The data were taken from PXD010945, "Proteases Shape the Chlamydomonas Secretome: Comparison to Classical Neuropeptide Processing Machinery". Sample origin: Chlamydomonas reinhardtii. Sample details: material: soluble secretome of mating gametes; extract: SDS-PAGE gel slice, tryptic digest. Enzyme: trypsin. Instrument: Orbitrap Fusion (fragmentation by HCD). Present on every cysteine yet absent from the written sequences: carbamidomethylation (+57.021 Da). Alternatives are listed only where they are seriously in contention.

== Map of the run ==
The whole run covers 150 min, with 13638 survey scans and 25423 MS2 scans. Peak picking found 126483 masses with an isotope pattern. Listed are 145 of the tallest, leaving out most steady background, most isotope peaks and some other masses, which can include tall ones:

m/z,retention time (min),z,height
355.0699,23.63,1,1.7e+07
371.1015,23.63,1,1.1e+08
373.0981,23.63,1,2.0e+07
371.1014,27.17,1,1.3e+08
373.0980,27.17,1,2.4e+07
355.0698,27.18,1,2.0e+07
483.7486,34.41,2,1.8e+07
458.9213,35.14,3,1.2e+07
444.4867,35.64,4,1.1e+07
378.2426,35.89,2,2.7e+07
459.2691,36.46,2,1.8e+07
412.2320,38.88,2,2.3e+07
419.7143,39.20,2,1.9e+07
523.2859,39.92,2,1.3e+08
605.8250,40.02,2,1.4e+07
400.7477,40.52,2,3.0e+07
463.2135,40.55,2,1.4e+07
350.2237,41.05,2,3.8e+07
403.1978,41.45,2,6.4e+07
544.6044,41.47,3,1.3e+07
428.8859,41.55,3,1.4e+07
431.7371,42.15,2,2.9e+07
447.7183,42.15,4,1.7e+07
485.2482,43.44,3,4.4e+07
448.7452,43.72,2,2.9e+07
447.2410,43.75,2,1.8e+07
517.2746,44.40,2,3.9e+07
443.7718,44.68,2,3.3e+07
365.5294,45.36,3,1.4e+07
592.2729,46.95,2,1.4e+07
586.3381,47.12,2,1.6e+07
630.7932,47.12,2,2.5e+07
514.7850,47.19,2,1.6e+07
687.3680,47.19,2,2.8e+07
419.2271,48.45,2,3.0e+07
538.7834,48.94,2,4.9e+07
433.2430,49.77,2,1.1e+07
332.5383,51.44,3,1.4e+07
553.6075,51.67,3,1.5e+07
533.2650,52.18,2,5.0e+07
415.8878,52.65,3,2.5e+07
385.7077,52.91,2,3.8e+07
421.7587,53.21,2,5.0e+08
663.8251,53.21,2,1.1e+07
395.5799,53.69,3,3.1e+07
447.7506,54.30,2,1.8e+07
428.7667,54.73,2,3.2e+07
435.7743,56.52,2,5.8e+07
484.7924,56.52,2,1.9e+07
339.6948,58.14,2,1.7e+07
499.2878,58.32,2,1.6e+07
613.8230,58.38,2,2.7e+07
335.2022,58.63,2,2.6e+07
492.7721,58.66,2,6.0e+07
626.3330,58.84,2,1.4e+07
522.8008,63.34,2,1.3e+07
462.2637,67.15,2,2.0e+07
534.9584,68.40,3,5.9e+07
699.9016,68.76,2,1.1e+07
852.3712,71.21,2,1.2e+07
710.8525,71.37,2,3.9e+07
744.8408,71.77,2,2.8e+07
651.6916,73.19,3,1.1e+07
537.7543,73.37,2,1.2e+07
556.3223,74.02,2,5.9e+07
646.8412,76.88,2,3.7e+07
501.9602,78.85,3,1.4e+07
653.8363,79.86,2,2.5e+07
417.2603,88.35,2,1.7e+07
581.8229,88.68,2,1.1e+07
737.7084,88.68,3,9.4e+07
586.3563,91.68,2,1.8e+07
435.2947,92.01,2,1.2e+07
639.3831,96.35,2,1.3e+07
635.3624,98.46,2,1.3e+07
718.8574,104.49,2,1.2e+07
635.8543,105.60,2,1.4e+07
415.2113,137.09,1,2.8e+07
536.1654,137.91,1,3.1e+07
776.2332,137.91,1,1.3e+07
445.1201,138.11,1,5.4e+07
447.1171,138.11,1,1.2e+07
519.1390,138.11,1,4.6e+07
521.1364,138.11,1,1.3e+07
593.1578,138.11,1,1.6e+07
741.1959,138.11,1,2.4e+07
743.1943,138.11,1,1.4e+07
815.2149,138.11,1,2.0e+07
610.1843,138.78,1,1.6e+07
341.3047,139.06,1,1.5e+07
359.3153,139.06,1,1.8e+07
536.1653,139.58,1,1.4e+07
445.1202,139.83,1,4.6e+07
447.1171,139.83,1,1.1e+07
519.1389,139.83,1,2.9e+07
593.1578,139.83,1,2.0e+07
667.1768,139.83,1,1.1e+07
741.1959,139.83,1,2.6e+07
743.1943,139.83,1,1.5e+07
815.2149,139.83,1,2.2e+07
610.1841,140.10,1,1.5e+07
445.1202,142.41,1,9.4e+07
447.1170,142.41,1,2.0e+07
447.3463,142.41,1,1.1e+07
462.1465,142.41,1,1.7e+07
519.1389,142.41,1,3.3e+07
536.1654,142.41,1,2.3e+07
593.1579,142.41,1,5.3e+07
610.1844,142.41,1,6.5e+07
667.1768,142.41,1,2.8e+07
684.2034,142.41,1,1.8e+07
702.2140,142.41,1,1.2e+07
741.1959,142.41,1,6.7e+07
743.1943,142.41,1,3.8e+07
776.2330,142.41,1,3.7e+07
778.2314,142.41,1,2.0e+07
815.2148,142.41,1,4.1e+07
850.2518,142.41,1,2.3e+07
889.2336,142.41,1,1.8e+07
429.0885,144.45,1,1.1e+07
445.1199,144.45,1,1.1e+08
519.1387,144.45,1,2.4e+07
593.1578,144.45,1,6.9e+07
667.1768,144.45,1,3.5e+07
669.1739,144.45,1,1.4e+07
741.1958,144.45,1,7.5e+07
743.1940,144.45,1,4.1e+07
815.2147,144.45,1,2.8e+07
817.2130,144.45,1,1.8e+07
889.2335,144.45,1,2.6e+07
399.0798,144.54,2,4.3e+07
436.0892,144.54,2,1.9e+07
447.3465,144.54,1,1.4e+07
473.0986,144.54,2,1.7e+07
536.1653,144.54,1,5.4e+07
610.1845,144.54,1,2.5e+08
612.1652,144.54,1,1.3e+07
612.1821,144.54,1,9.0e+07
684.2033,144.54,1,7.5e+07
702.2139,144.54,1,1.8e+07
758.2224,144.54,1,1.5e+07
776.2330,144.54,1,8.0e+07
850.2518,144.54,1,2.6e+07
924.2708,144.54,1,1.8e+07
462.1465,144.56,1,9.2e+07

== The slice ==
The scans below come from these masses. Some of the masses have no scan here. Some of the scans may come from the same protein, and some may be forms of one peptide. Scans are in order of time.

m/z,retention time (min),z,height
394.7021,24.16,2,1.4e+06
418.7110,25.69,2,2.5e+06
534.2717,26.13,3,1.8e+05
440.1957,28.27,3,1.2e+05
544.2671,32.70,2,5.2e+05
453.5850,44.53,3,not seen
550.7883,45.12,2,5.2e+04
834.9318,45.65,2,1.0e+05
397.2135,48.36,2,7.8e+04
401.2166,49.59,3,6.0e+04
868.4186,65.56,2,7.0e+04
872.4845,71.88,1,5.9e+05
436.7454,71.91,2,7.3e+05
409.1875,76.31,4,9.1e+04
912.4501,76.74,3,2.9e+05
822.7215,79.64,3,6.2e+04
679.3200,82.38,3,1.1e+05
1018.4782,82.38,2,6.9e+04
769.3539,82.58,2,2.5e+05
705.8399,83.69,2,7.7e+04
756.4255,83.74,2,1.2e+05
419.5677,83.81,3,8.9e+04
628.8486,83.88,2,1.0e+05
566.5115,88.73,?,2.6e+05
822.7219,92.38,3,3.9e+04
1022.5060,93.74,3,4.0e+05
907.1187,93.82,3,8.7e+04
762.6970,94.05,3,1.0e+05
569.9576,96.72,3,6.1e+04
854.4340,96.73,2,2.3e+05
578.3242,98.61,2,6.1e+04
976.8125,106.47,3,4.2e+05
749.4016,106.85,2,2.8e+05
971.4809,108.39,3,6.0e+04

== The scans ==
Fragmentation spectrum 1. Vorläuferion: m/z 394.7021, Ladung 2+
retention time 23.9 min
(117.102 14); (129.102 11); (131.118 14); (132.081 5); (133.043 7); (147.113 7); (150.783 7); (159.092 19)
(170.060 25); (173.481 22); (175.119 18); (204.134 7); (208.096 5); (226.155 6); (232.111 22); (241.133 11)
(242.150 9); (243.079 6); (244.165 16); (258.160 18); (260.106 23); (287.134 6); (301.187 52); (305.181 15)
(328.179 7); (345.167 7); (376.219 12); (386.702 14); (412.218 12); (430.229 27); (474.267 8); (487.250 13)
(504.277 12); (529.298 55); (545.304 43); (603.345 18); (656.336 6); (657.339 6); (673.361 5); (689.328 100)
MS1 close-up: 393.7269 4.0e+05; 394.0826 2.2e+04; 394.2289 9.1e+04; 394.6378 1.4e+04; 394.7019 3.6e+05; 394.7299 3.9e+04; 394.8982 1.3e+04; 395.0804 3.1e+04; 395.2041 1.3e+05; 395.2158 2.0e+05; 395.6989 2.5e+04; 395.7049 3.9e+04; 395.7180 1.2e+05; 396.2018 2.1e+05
Explained peaks: 147.113 y_1 +K, 244.165 y_2 +P, 301.187 y_3 +G, 430.229 y_4 +E, 529.298 y_5 +V, 689.328 y_6 +C, 345.167 y_6(2+), 260.106 b_2 +VC, 129.102 y_1-18, 226.155 y_2-18, 412.218 y_4-18, 232.111 a_2, 133.043 immonium C(cam)
Match: VCVEGPK [0.99]
Looks chimeric with: WVQATGK/2 at m/z 395.22, with 204.134 y_2, 305.181 y_3, 376.219 y_4, 504.277 y_5, 603.345 y_6

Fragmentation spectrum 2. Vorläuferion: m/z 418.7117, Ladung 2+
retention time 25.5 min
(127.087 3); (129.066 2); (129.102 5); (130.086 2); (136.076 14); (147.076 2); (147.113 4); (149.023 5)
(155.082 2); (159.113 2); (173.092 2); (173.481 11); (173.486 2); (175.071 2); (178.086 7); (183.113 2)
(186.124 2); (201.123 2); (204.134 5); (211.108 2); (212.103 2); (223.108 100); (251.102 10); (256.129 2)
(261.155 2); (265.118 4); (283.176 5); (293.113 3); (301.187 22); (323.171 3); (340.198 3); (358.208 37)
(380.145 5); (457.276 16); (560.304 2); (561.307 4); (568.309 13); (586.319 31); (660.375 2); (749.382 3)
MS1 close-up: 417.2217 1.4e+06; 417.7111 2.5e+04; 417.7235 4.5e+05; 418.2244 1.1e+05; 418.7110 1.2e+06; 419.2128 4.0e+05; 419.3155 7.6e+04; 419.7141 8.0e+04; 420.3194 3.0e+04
Explained peaks: 147.113 y_1 +K, 204.134 y_2 +G, 301.187 y_3 +P, 358.208 y_4 +G, 457.276 y_5 +V, 586.319 y_6 +E, 749.382 y_7 +Y, 251.102 b_2 +SY, 380.145 b_3 +E, 129.102 y_1-18, 130.086 y_1-17, 186.124 y_2-18, 283.176 y_3-18, 340.198 y_4-18, 568.309 y_6-18, 223.108 a_2, 127.087 GP-28 internal, 155.082 GP internal, 212.103 GPG internal, 265.118 YE-28 internal, 293.113 YE internal, 136.076 immonium Y
Match: SYEVGPGK [0.99]

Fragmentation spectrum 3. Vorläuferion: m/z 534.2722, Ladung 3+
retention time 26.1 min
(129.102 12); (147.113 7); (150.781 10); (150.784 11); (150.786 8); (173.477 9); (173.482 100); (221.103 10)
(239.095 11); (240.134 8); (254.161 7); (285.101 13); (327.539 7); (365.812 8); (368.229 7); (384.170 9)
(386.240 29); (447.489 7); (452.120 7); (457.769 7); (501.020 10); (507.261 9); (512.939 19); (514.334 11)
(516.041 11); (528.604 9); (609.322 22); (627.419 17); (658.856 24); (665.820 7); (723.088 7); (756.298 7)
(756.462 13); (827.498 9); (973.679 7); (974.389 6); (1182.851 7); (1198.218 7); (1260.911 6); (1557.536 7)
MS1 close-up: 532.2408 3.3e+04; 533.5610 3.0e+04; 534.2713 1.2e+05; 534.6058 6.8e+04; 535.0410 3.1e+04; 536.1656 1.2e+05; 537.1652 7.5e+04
Explained peaks: 147.113 y_1 +K, 386.240 y_4 +PAA, 514.334 y_5 +K, 627.419 y_6 +L, 756.462 y_7 +E, 827.498 y_8 +A, 457.769 y_9(2+) +S, 609.322 y_12(2+) +SES, 658.856 y_13(2+) +V, 285.101 b_2 +M[Oxidation]H, 384.170 b_3 +V, 974.389 b_9, 129.102 y_1-18, 368.229 y_4-18, 221.103 b_2-64, 756.298 b_7-18, 512.939 parent-64(3+), 240.134 PAA internal
Match: M[Oxidation]HVSESSAELKPAAK [0.99]

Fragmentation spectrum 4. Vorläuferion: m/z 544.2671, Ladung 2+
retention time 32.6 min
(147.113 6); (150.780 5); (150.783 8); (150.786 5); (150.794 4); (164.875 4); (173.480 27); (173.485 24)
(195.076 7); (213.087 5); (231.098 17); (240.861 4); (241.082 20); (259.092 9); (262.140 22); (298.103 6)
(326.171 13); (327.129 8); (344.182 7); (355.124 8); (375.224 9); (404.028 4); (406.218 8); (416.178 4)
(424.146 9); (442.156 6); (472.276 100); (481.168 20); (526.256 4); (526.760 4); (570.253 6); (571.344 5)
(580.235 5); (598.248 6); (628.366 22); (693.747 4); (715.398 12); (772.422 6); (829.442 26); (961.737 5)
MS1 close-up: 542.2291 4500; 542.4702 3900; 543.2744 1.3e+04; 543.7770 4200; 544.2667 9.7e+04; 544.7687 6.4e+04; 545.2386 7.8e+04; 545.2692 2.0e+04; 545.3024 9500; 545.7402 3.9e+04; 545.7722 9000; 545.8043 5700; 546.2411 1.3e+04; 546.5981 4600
Explained peaks: 147.113 y_1 +K, 262.140 y_2 +D, 375.224 y_3 +L, 472.276 y_4 +P, 571.344 y_5 +V, 628.366 y_6 +G, 715.398 y_7 +S, 772.422 y_8 +G, 829.442 y_9 +G, 259.092 b_2 +EE, 406.218 y_9-18(2+), 241.082 b_2-18, 298.103 b_3-18, 355.124 b_4-18, 442.156 b_5-18, 598.248 b_7-18, 231.098 a_2, 326.171 PLD internal
Match: EEGGSGVPLDK [0.99]

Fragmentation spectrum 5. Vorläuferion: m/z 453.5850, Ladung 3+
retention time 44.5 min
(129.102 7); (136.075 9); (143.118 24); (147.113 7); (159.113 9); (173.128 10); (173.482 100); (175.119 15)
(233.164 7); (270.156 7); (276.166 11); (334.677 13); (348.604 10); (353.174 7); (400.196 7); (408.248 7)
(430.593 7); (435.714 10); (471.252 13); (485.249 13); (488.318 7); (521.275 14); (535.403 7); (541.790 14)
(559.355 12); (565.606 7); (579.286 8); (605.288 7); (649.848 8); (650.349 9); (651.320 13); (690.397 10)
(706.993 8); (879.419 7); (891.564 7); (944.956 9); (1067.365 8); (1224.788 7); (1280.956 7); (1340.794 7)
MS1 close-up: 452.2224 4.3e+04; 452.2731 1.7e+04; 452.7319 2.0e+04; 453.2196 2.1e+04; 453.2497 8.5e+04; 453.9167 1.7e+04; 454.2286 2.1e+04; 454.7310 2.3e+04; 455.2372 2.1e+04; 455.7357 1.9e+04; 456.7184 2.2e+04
Explained peaks: 175.119 y_1 +R, 276.166 y_2 +T, 488.318 y_4 +VL, 559.355 y_5 +A, 690.397 y_6 +M, 270.156 b_4(2+), 334.677 b_5(2+) +E, 400.196 b_6(2+) +M, 435.714 b_7(2+) +A, 485.249 b_8(2+) +V, 541.790 b_9(2+) +L, 651.320 b_5-17
Match: RRPEEMAVLTR as its M+1 isotope [0.99]

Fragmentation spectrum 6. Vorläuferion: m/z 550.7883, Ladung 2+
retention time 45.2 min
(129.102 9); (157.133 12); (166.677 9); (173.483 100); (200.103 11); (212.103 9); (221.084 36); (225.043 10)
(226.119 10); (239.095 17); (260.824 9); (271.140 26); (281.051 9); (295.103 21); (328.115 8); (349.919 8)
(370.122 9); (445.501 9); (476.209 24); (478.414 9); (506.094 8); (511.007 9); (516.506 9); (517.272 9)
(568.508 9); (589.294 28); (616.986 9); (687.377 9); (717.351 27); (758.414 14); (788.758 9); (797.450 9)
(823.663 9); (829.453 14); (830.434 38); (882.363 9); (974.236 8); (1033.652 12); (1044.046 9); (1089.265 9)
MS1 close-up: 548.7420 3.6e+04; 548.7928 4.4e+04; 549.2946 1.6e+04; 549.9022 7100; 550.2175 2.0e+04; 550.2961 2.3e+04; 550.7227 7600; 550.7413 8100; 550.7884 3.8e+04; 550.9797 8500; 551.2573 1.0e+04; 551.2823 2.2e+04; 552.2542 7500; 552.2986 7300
Explained peaks: 476.209 y_4, 589.294 y_5 +L, 717.351 y_6 +Q, 830.434 y_7 +L, 271.140 b_3 +AAQ
Match: AAQLQLGEDR [0.90]

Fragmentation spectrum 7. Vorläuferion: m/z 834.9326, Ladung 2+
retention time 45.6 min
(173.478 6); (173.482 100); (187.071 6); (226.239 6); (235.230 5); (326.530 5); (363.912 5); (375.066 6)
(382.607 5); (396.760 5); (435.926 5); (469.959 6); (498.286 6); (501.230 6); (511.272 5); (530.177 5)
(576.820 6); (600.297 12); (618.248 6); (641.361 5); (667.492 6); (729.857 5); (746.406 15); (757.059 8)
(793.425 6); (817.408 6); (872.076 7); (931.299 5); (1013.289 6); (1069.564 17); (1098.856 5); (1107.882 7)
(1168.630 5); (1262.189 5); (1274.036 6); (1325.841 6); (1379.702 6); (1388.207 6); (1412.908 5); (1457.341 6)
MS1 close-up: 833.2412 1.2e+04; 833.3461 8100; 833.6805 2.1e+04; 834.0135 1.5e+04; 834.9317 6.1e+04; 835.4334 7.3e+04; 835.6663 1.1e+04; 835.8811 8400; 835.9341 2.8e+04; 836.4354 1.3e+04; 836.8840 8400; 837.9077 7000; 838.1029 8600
Explained peaks: 641.361 y_6, 1069.564 y_10, 1168.630 y_11 +V, 501.230 b_5, 600.297 b_6 +V, 187.071 y_2-17
Match: AATEQVGQDKPVQIAN [0.60]

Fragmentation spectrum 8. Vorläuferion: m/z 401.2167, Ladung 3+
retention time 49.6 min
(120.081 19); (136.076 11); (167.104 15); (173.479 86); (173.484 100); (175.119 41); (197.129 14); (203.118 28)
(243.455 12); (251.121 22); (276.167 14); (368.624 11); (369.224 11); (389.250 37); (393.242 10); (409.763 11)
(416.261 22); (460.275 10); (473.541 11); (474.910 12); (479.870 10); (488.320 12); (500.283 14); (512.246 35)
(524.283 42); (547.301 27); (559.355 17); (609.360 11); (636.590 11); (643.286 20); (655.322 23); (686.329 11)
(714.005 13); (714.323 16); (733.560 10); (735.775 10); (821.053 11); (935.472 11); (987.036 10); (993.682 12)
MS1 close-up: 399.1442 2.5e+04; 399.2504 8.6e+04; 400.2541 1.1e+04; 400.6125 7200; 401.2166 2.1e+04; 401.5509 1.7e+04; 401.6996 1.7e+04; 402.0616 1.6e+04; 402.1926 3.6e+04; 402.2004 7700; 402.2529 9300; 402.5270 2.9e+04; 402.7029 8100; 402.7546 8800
Explained peaks: 175.119 y_1 +R, 276.167 y_2 +T, 389.250 y_3 +L, 488.320 y_4 +V, 559.355 y_5 +A, 512.246 b_4, 643.286 b_5 +M, 714.323 b_6 +A, 686.329 a_6
Match: RPEEMAVLTR [0.99]

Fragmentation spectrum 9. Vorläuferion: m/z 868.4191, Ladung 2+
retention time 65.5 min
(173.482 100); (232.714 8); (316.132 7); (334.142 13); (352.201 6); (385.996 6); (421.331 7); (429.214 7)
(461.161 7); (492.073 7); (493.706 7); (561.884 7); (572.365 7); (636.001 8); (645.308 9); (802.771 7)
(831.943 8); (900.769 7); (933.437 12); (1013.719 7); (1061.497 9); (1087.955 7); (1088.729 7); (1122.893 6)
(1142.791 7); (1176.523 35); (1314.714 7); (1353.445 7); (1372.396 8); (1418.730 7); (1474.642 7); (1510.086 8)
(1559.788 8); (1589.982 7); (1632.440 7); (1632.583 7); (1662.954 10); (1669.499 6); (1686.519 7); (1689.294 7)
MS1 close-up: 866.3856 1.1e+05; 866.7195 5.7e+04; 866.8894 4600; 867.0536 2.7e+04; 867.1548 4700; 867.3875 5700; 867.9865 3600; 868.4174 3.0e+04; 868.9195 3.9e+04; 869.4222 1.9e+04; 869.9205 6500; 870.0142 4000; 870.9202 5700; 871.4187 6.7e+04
Explained peaks: -
Match: unknown

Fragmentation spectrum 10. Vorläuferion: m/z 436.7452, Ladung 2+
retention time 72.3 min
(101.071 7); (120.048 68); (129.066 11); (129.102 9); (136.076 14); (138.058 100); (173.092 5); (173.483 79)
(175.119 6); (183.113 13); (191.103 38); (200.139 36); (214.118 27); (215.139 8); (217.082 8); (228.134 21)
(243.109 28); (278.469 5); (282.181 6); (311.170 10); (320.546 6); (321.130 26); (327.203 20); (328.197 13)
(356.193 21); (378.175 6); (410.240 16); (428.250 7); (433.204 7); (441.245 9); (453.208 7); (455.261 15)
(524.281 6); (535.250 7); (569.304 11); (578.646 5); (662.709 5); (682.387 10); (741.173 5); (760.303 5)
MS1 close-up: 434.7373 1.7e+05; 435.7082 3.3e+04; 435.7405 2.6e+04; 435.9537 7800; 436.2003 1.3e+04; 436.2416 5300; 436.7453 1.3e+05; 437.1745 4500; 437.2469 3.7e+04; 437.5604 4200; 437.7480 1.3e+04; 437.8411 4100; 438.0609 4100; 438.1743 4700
Explained peaks: 191.103 y_2 +TA, 129.066 b_2 +GA, 243.109 b_3 +N, 356.193 b_4 +I, 455.261 b_5 +V, 569.304 b_6 +N, 682.387 b_7 +I, 173.092 y_2-18, 101.071 a_2, 328.197 a_4, 327.203 NIV internal, 428.250 VNIT internal, 441.245 NIVN internal
Match: GANIVNITA [0.99]

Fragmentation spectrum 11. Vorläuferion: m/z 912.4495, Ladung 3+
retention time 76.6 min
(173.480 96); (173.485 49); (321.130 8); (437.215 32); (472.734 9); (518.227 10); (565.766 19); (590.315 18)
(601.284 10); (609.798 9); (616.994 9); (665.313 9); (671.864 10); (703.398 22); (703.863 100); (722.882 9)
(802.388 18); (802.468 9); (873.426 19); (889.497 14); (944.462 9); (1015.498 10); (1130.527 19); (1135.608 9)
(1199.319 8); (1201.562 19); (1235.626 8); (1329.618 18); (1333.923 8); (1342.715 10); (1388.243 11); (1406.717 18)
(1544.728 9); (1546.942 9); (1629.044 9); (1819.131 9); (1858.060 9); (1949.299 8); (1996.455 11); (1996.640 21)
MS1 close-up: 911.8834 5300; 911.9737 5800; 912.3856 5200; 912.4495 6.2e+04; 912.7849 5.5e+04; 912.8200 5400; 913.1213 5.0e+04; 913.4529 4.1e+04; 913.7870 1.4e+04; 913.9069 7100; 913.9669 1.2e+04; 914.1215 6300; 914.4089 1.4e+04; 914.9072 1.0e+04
Explained peaks: 590.315 y_6, 703.398 y_7 +I, 802.468 y_8 +V, 889.497 y_9 +S, 1135.608 y_11 +M[Oxidation]V, 1406.717 y_14 +PSS, 703.863 y_14(2+), 802.388 b_7, 873.426 b_8 +A, 437.215 b_8(2+), 944.462 b_9 +A, 472.734 b_9(2+), 1015.498 b_10 +A, 1130.527 b_11 +D, 565.766 b_11(2+), 1201.562 b_12 +A, 601.284 b_12(2+), 1329.618 b_13 +Q, 665.313 b_13(2+), 1342.715 y_14-64, 671.864 y_14-64(2+), 518.227 PSSM[Oxidation]V internal
Match: LRGESMQAAADAQPSSM[Oxidation]VSVIGLDSAK [0.90]

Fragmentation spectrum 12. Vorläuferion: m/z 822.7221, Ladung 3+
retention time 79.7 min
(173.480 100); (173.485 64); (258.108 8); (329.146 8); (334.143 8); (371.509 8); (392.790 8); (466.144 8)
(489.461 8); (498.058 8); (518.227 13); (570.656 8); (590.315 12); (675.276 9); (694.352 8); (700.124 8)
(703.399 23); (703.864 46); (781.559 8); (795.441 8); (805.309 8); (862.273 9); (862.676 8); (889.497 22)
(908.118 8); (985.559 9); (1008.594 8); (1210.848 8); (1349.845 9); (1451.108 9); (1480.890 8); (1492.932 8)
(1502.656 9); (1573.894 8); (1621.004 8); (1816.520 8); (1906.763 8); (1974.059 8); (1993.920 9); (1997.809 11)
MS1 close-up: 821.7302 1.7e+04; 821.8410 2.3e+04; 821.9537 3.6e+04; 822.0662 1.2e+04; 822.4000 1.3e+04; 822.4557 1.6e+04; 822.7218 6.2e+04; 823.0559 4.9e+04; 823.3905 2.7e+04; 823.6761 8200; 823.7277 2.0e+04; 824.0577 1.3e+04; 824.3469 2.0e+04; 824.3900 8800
Against scan 11, this peptide measures about 269.18 Da lighter. Shared peaks include that scan's y_6, y_7, y_9 and y_14(2+). Shifted by that mass: scan 11's b_9 to 675.276 (b_7 here).
Explained peaks: 590.315 y_6, 703.399 y_7 +I, 889.497 y_9 +SV, 703.864 y_14(2+), 675.276 b_7, 258.108 AAD internal, 329.146 AAAD internal, 334.143 SM[Oxidation]V internal, 518.227 PSSM[Oxidation]V internal
Match: GESMQAAADAQPSSM[Oxidation]VSVIGLDSAK [0.60]

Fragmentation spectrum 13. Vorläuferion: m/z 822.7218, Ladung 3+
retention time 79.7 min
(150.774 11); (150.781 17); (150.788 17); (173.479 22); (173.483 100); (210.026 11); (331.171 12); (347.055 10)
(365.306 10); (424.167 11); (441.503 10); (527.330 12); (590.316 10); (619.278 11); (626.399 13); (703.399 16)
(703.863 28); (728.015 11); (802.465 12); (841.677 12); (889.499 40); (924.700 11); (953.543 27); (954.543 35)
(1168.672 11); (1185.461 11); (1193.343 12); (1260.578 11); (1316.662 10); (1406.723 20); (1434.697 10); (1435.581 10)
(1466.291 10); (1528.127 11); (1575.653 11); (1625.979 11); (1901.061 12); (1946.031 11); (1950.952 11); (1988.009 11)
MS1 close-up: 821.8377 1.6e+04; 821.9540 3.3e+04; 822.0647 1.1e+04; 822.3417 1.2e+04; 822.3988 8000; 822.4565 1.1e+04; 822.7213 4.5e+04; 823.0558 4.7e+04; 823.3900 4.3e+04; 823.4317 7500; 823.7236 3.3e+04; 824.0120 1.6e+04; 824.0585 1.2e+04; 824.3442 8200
Compared with scan 11, this peptide measures about 269.18 Da lighter. Shared peaks include that scan's y_6, y_7, y_8, y_9, y_14 and y_14(2+).
Explained peaks: 590.316 y_6, 703.399 y_7 +I, 802.465 y_8 +V, 889.499 y_9 +S, 1406.723 y_14, 703.863 y_14(2+)
Match: GESMQAAADAQPSSM[Oxidation]VSVIGLDSAK [0.60]

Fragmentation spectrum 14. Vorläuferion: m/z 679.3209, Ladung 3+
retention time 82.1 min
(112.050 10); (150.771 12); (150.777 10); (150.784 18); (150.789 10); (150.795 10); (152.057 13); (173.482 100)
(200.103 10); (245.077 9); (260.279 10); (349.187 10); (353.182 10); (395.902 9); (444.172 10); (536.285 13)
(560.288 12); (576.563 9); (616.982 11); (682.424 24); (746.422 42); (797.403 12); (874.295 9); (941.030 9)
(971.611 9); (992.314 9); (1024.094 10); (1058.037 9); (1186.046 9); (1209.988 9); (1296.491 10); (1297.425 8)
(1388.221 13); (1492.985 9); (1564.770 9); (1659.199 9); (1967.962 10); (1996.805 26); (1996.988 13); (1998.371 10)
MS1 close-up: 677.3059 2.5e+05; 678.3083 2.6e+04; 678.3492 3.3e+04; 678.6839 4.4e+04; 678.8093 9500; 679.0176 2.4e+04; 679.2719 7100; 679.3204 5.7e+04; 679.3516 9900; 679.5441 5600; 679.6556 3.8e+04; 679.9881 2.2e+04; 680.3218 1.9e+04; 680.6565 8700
Explained peaks: 536.285 y_4, 746.422 y_6 +PI, 200.103 b_2 +AQ, 444.172 b_4 +DE, 682.424 y_6-64
Match: AQDEPFETPM[Oxidation]QPITM[Oxidation]LR [0.90]

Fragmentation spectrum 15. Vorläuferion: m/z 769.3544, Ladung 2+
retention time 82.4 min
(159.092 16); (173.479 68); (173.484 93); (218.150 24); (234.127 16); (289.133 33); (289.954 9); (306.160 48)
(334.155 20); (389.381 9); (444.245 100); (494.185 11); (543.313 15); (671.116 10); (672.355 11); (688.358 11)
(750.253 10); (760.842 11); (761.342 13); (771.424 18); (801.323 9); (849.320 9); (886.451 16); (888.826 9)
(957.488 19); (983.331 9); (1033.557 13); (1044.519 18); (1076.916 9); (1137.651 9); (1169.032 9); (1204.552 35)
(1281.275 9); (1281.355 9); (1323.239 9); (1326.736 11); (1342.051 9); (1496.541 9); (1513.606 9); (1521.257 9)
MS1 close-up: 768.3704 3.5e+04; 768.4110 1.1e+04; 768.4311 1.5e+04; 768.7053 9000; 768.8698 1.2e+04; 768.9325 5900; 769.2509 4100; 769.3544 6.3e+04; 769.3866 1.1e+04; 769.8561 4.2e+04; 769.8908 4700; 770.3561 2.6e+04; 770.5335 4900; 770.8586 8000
Explained peaks: 218.150 y_2 +AK, 444.245 y_4 +PE, 543.313 y_5 +V, 672.355 y_6 +E, 771.424 y_7 +V, 886.451 y_8 +D, 957.488 y_9 +A, 1044.519 y_10 +S, 1204.552 y_11 +C, 334.155 b_2 +WF, 494.185 b_3 +C, 306.160 a_2, 760.842 parent-17(2+), 159.092 immonium W, 761.342 parent-17(2+) isotope
Match: WFCSADVEVPEAK [0.99]

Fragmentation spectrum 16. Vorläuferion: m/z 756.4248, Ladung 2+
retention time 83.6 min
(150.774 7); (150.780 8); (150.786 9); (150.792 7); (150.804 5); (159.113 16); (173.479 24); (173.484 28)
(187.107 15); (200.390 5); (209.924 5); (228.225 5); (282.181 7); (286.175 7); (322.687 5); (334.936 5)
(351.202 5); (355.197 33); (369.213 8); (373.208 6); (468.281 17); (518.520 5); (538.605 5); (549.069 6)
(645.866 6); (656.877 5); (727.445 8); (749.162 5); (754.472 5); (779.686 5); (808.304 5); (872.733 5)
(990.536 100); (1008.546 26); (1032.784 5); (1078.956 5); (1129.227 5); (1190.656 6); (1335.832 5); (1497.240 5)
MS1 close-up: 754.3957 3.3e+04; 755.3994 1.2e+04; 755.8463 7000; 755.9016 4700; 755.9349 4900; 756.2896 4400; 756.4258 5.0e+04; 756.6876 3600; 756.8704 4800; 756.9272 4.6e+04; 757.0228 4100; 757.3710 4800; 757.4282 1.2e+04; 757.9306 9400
Explained peaks: -
Match: unidentified

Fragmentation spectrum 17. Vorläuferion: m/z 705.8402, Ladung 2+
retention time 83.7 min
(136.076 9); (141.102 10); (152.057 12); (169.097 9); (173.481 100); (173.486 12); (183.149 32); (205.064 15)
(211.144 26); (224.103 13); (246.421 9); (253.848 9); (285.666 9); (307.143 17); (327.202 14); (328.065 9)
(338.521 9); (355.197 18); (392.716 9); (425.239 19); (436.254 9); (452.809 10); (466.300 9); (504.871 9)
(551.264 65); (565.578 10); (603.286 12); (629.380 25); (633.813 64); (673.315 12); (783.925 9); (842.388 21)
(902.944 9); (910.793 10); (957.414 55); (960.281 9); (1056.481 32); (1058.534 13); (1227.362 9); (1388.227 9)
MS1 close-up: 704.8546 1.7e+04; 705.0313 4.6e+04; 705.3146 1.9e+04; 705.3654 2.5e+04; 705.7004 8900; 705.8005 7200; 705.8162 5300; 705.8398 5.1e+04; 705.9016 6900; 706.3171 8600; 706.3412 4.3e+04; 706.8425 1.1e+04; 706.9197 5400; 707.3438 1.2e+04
Explained peaks: 307.143 y_2 +CK, 551.264 y_4 +PF, 842.388 y_7 +GYA, 957.414 y_8 +D, 1056.481 y_9 +V, 633.813 y_11(2+) +PL, 355.197 b_4, 224.103 b_3-18, 436.254 b_5-18, 327.202 a_4, 425.239 PLVD internal, 136.076 immonium Y
Match: GSPLVDGYAPFCK [0.99]

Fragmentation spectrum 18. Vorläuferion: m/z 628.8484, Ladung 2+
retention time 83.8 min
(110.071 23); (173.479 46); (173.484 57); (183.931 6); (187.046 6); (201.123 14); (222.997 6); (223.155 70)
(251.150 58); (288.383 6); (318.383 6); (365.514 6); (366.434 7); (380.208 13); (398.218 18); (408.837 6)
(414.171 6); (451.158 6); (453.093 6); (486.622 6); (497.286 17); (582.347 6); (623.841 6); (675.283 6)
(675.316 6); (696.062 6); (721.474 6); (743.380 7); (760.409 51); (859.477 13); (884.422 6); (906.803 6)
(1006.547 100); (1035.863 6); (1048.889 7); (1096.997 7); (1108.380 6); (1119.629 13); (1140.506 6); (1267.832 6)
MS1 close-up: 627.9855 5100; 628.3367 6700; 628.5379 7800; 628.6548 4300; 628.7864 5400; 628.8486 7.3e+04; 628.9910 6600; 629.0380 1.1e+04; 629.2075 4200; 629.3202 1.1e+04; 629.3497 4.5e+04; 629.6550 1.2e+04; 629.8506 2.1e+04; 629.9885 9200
Explained peaks: 760.409 y_7, 859.477 y_8 +V, 1006.547 y_9 +F, 1119.629 y_10 +I, 251.150 b_2 +HI, 398.218 b_3 +F, 497.286 b_4 +V, 743.380 y_7-17, 380.208 b_3-18, 223.155 a_2, 110.071 immonium H
Match: HIFVPNFVGAR [0.90]

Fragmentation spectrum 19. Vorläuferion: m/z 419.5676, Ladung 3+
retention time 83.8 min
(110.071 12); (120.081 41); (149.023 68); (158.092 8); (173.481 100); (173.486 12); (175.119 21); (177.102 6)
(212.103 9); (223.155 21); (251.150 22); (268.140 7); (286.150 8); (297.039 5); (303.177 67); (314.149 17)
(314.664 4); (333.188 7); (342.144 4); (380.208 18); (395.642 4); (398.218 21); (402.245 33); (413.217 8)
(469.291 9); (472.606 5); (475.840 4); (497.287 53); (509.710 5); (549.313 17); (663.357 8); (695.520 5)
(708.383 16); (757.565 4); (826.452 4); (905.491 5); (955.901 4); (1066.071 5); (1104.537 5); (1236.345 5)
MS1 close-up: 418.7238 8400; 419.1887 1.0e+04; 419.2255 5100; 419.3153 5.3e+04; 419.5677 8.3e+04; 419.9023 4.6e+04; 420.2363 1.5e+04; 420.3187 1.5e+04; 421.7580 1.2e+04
The same neutral mass as scan 18, at another charge and at about the same time. The peaks in common include scan 18's b_2, b_3 and b_4.
Explained peaks: 175.119 y_1 +R, 303.177 y_3 +GA, 402.245 y_4 +V, 549.313 y_5 +F, 663.357 y_6 +N, 251.150 b_2 +HI, 398.218 b_3 +F, 497.287 b_4 +V, 708.383 b_6 +PN, 158.092 y_1-17, 286.150 y_3-17, 380.208 b_3-18, 223.155 a_2, 469.291 a_4, 212.103 PN internal, 110.071 immonium H, 120.081 immonium F
Match: HIFVPNFVGAR [0.99]

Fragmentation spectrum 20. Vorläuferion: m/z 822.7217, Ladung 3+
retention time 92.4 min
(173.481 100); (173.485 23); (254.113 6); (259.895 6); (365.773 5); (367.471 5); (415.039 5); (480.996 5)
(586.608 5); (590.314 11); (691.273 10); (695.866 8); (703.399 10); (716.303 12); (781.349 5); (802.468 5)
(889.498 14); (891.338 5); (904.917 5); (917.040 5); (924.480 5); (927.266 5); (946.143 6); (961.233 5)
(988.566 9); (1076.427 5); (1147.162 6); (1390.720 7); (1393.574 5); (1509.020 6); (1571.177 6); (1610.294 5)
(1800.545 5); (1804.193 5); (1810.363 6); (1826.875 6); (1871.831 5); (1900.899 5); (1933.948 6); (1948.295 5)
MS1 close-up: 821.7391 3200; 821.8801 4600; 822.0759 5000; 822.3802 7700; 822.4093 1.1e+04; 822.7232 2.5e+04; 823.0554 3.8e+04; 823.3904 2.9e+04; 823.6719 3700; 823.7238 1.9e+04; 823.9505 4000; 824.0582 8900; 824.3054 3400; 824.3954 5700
Compared with scan 11, the neutral mass is about 269.18 Da lighter. Shared peaks include that scan's y_6, y_7, y_8 and y_9.
Explained peaks: 590.314 y_6, 703.399 y_7 +I, 802.468 y_8 +V, 889.498 y_9 +S, 988.566 y_10 +V, 1390.720 y_14, 695.866 y_14(2+), 691.273 b_7, 1076.427 b_11
Match: GESM[Oxidation]QAAADAQPSSMVSVIGLDSAK [0.90]

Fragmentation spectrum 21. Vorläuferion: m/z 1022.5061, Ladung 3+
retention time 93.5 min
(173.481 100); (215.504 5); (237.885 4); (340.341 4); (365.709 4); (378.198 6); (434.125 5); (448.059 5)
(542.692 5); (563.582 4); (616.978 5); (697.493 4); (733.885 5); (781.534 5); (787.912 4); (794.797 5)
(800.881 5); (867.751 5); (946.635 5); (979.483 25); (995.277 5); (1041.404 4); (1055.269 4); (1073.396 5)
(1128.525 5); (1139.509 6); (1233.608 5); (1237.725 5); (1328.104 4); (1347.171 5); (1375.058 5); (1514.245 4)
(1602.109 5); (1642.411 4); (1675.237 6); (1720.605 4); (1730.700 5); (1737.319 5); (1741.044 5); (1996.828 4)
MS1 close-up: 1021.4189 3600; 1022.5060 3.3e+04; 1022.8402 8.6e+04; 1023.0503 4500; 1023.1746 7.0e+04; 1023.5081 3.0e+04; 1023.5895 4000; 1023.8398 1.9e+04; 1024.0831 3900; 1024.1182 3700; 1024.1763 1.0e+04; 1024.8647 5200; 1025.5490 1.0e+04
Explained peaks: 378.198 y_4, 979.483 y_10, 1139.509 y_11 +C, 800.881 y_15(2+), 1233.608 y_23(2+), 1347.171 y_25(2+) +QV
Match: AATEQVGQDKPVQIANYLCPGNYAVSGSK [0.60]

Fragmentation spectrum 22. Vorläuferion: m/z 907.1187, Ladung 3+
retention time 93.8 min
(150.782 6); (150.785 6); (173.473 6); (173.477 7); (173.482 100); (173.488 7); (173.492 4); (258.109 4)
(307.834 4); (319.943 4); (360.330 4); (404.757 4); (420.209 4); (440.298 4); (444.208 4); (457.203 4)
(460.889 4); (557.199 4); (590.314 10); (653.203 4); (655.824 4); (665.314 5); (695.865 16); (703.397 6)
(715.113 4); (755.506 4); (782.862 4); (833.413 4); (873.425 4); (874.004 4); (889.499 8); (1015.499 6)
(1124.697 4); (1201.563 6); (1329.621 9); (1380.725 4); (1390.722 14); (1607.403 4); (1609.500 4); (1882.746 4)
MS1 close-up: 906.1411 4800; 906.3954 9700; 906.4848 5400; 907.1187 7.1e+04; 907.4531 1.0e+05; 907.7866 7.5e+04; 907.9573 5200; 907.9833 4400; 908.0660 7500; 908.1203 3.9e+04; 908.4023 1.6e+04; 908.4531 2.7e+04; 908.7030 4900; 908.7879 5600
Against scan 11, this peptide measures about 15.99 Da lighter. Shared peaks include that scan's b_8, b_10, b_12, b_13, b_13(2+), y_6, y_7 and y_9. Shifted by that mass, divided by the ion's charge: that scan's y_14 to 1390.722, y_14(2+) to 695.865.
Explained peaks: 420.209 y_4, 590.314 y_6 +GL, 703.397 y_7 +I, 889.499 y_9 +SV, 1390.722 y_14, 695.865 y_14(2+), 873.425 b_8, 1015.499 b_10 +AA, 1201.563 b_12 +DA, 1329.621 b_13 +Q, 665.314 b_13(2+), 258.109 AAD internal
Match: LRGESMQAAADAQPSSMVSVIGLDSAK [0.90]

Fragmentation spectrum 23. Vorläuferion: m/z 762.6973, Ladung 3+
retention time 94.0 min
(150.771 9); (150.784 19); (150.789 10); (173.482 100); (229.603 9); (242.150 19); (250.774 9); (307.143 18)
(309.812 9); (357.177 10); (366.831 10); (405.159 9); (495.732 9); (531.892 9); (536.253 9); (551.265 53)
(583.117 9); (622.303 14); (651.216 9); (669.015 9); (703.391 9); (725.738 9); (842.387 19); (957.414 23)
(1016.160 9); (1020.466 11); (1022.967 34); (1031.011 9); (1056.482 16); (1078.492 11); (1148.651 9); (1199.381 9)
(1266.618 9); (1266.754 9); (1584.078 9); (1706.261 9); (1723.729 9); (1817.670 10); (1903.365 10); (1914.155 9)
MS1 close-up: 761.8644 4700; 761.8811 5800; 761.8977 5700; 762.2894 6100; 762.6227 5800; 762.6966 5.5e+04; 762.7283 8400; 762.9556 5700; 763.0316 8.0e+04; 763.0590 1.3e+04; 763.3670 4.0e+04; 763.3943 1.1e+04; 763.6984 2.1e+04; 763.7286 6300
Relative to scan 17, this peptide measures about 875.40 Da heavier. Shared peaks include that scan's y_2, y_4, y_7, y_8 and y_9.
Explained peaks: 307.143 y_2 +CK, 551.265 y_4 +PF, 622.303 y_5 +A, 842.387 y_7 +GY, 957.414 y_8 +D, 1056.482 y_9 +V, 1266.618 y_11 +PL, 1022.967 y_18(2+), 242.150 b_2 +IQ, 357.177 b_3 +D, 1020.466 b_9, 1078.492 y_19-17(2+), 405.159 PFC internal
Match: IQDEFDKGSPLVDGYAPFCK [0.90]

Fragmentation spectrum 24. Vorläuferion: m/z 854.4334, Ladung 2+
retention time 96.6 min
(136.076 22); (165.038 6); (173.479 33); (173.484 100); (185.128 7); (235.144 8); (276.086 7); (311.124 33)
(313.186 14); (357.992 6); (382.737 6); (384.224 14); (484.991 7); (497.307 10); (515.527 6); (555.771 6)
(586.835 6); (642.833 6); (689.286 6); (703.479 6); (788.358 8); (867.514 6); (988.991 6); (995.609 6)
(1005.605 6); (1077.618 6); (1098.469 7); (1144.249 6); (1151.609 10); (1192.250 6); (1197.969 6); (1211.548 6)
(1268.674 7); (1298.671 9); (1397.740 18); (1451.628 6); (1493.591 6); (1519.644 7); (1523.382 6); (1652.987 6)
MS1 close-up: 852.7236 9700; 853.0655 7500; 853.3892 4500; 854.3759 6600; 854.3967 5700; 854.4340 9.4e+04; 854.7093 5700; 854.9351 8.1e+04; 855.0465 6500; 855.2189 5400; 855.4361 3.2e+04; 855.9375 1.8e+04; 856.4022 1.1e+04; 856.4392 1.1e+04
Explained peaks: 311.124 y_2 +YE, 1098.469 y_9, 1211.548 y_10 +L, 185.128 b_2 +LA, 313.186 b_3 +Q, 384.224 b_4 +A, 497.307 b_5 +L, 1151.609 b_11, 1298.671 b_12 +F, 1397.740 b_13 +V, 136.076 immonium Y
Match: LAQALLSSTHEFVYE [0.99]

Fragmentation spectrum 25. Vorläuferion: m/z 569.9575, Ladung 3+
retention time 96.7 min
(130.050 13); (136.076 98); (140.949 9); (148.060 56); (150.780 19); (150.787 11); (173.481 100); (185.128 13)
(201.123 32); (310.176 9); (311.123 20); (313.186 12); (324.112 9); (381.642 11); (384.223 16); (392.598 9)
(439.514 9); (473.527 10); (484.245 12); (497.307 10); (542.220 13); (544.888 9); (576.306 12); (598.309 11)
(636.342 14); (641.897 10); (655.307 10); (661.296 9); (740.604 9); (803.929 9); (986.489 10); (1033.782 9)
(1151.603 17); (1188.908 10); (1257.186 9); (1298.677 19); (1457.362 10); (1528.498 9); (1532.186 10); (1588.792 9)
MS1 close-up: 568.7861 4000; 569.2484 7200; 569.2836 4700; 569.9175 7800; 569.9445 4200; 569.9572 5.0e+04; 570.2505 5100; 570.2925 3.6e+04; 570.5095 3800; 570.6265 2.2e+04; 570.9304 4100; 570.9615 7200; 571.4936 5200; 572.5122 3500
Same neutral mass as scan 24, in a different charge state and at about the same time. Shared peaks include scan 24's b_2, b_3, b_4, b_5, b_11, b_12 and y_2.
Explained peaks: 148.060 y_1 +E, 311.123 y_2 +Y, 185.128 b_2 +LA, 313.186 b_3 +Q, 384.223 b_4 +A, 497.307 b_5 +L, 1151.603 b_11, 576.306 b_11(2+), 1298.677 b_12 +F, 130.050 y_1-18, 201.123 LS internal, 136.076 immonium Y
Match: LAQALLSSTHEFVYE [0.99]

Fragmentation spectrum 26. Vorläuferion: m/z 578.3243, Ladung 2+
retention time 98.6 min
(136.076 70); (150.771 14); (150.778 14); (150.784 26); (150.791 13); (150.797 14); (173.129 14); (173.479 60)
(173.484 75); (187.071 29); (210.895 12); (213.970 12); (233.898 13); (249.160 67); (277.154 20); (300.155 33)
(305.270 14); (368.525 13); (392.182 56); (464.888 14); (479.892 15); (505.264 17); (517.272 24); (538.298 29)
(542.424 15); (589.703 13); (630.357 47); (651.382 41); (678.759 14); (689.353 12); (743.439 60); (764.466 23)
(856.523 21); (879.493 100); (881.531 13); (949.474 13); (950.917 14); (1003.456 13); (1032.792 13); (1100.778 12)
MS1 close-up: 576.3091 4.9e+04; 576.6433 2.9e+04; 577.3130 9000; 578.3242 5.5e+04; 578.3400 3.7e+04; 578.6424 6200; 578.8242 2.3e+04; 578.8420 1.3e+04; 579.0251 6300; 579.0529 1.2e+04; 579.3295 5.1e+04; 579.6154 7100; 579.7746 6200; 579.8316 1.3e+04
Explained peaks: 538.298 y_4, 651.382 y_5 +I, 764.466 y_6 +I, 879.493 y_7 +D, 277.154 b_2 +YL, 392.182 b_3 +D, 505.264 b_4 +I, 249.160 a_2, 136.076 immonium Y
Match: YLDIILYSR [0.99]

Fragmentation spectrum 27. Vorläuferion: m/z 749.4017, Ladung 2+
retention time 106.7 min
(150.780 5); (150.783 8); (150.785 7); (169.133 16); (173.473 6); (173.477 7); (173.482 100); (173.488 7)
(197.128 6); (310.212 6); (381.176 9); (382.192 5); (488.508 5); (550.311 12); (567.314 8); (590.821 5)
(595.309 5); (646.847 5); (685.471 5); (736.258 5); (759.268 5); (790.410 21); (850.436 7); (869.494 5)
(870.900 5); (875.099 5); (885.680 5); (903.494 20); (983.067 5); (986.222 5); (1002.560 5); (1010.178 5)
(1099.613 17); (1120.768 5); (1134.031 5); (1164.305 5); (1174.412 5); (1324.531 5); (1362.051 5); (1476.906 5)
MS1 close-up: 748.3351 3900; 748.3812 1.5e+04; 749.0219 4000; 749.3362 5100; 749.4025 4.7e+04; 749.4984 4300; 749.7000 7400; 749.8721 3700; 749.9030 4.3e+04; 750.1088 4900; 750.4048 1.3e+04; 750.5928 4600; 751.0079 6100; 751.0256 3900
Explained peaks: 790.410 y_6, 903.494 y_7 +L, 1002.560 y_8 +V, 1099.613 y_9 +P, 550.311 y_9(2+), 595.309 b_6, 381.176 b_4-18, 567.314 a_6, 310.212 PVL internal
Match: [Gln->pyro-Glu]-QVTSPVLWENTIK [0.90]

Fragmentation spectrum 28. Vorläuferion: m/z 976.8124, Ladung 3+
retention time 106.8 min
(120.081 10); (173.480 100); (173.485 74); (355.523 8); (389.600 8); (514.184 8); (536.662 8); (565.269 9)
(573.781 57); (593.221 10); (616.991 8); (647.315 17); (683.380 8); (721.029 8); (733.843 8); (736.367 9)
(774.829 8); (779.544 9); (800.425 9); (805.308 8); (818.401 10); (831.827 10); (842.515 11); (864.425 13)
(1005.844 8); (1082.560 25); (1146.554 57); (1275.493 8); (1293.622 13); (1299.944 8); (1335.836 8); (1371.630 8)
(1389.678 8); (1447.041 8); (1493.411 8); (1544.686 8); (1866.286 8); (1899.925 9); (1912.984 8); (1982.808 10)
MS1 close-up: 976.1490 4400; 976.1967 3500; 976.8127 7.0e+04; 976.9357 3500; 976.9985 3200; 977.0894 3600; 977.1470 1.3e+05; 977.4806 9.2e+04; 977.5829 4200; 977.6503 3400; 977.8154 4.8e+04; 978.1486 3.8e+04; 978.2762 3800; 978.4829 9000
Explained peaks: 736.367 y_7, 864.425 y_9 +GA, 1146.554 y_12 +PGQ, 573.781 y_12(2+), 1293.622 y_13 +F, 647.315 y_13(2+), 593.221 b_6, 818.401 b_16(2+), 800.425 y_9-64, 1082.560 y_12-64, 565.269 y_12-17(2+), 1389.678 y_14-17, 120.081 immonium F
Match: SGDDAFANYKPTIAALFPGQGAQSVGM[Oxidation]AK [0.60]

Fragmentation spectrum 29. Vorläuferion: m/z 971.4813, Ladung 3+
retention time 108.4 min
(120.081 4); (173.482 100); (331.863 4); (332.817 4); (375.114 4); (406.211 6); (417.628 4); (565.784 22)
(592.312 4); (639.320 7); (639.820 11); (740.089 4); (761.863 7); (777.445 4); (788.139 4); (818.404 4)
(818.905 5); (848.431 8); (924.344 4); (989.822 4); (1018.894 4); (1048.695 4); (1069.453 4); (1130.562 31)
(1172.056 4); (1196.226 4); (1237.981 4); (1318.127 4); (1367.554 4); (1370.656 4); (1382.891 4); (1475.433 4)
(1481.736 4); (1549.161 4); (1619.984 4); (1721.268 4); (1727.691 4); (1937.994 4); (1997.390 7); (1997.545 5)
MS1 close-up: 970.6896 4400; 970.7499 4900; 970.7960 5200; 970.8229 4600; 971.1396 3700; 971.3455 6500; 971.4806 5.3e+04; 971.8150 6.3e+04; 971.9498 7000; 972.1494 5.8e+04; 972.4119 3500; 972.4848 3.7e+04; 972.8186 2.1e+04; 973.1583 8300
Explained peaks: 406.211 y_4, 592.312 y_6 +SV, 848.431 y_9 +GAQ, 1130.562 y_12 +PGQ, 565.784 y_12(2+), 639.320 y_13(2+) +F, 375.114 b_4, 1069.453 b_10, 761.863 b_15(2+), 818.404 b_16(2+) +L, 924.344 b_9-17, 120.081 immonium F, 818.905 b_16(2+) isotope
Match: SGDDAFANYKPTIAALFPGQGAQSVGMAK [0.90]

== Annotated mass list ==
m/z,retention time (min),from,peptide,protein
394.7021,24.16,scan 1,VCVEGPK,Malonyl-CoA:ACP transacylase (MAT) domain-containing protein (A0A2K3CY26)
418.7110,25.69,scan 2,SYEVGPGK,Malonyl-CoA:ACP transacylase (MAT) domain-containing protein (A0A2K3CY26)
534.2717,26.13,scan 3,M[Oxidation]HVSESSAELKPAAK,Uncharacterized protein (A0A2K3DL15)
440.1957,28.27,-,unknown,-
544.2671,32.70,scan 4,EEGGSGVPLDK,Uncharacterized protein (A8ISN1)
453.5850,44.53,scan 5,RRPEEMAVLTR as its M+1 isotope,Uncharacterized protein (A8ISN1)
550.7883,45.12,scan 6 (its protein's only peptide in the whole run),AAQLQLGEDR,B30.2/SPRY domain-containing protein (A0A2K3CUA1) (rests on one peptide)
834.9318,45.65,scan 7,AATEQVGQDKPVQIAN (uncertain),"Malonyl-CoA:ACP transacylase (MAT) domain-containing protein (A0A2K3CY26), if the peptide is right"
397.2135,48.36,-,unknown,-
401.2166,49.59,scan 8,RPEEMAVLTR,Uncharacterized protein (A8ISN1)
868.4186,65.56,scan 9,unknown,-
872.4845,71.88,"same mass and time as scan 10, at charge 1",GANIVNITA,Malonyl-CoA:ACP transacylase (MAT) domain-containing protein (A0A2K3CY26)
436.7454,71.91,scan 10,GANIVNITA,Malonyl-CoA:ACP transacylase (MAT) domain-containing protein (A0A2K3CY26)
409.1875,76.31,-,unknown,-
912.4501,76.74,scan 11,LRGESMQAAADAQPSSM[Oxidation]VSVIGLDSAK,Malonyl-CoA:ACP transacylase (MAT) domain-containing protein (A0A2K3CY26)
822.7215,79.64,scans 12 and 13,GESMQAAADAQPSSM[Oxidation]VSVIGLDSAK (uncertain),"Malonyl-CoA:ACP transacylase (MAT) domain-containing protein (A0A2K3CY26), if the peptide is right"
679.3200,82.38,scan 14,AQDEPFETPM[Oxidation]QPITM[Oxidation]LR,Uncharacterized protein (A8ISN1)
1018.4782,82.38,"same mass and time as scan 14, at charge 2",AQDEPFETPM[Oxidation]QPITM[Oxidation]LR,Uncharacterized protein (A8ISN1)
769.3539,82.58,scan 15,WFCSADVEVPEAK,Uncharacterized protein (A8ISN1)
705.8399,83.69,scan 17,GSPLVDGYAPFCK,Uncharacterized protein (A8ISN1)
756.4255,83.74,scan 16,unknown,-
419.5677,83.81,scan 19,HIFVPNFVGAR,Uncharacterized protein (A8ISN1)
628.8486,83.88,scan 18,HIFVPNFVGAR,Uncharacterized protein (A8ISN1)
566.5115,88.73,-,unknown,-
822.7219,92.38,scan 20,GESM[Oxidation]QAAADAQPSSMVSVIGLDSAK,Malonyl-CoA:ACP transacylase (MAT) domain-containing protein (A0A2K3CY26)
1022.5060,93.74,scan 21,AATEQVGQDKPVQIANYLCPGNYAVSGSK (uncertain),"Malonyl-CoA:ACP transacylase (MAT) domain-containing protein (A0A2K3CY26), if the peptide is right"
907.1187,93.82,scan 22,LRGESMQAAADAQPSSMVSVIGLDSAK,Malonyl-CoA:ACP transacylase (MAT) domain-containing protein (A0A2K3CY26)
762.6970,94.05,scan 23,IQDEFDKGSPLVDGYAPFCK,Uncharacterized protein (A8ISN1)
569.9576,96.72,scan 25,LAQALLSSTHEFVYE,Uncharacterized protein (A0A2K3DL15)
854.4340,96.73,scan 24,LAQALLSSTHEFVYE,Uncharacterized protein (A0A2K3DL15)
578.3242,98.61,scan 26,YLDIILYSR,Uncharacterized protein (A8ISN1)
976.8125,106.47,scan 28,SGDDAFANYKPTIAALFPGQGAQSVGM[Oxidation]AK (uncertain),"Malonyl-CoA:ACP transacylase (MAT) domain-containing protein (A0A2K3CY26), if the peptide is right"
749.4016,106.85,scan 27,[Gln->pyro-Glu]-QVTSPVLWENTIK,Malonyl-CoA:ACP transacylase (MAT) domain-containing protein (A0A2K3CY26)
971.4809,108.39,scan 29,SGDDAFANYKPTIAALFPGQGAQSVGMAK,Malonyl-CoA:ACP transacylase (MAT) domain-containing protein (A0A2K3CY26)

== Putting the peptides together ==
- Scans 1, 2, 10, 11, 20, 22, 27 and 29: 7 peptides of Malonyl-CoA:ACP transacylase (MAT) domain-containing protein (CHLRE_14g621650v5, A0A2K3CY26). These scans cover residues 34-62, 89-95, 162-188, 300-312, 322-329 and 341-349 of its 349 residues. Scans 7, 12, 13, 21 and 28 may belong here too.
- Scans 3, 24 and 25: 2 peptides of Uncharacterized protein (CHLRE_07g347150v5, A0A2K3DL15). These scans cover residues 78-92 and 204-218 of its 218 residues.
- Scans 4, 5, 8, 14, 15, 17, 18, 19, 23 and 26: 9 peptides of Uncharacterized protein (CHLRE_04g218100v5, A8ISN1). These scans cover residues 42-72, 93-125, 157-173 and 179-189 of its 214 residues.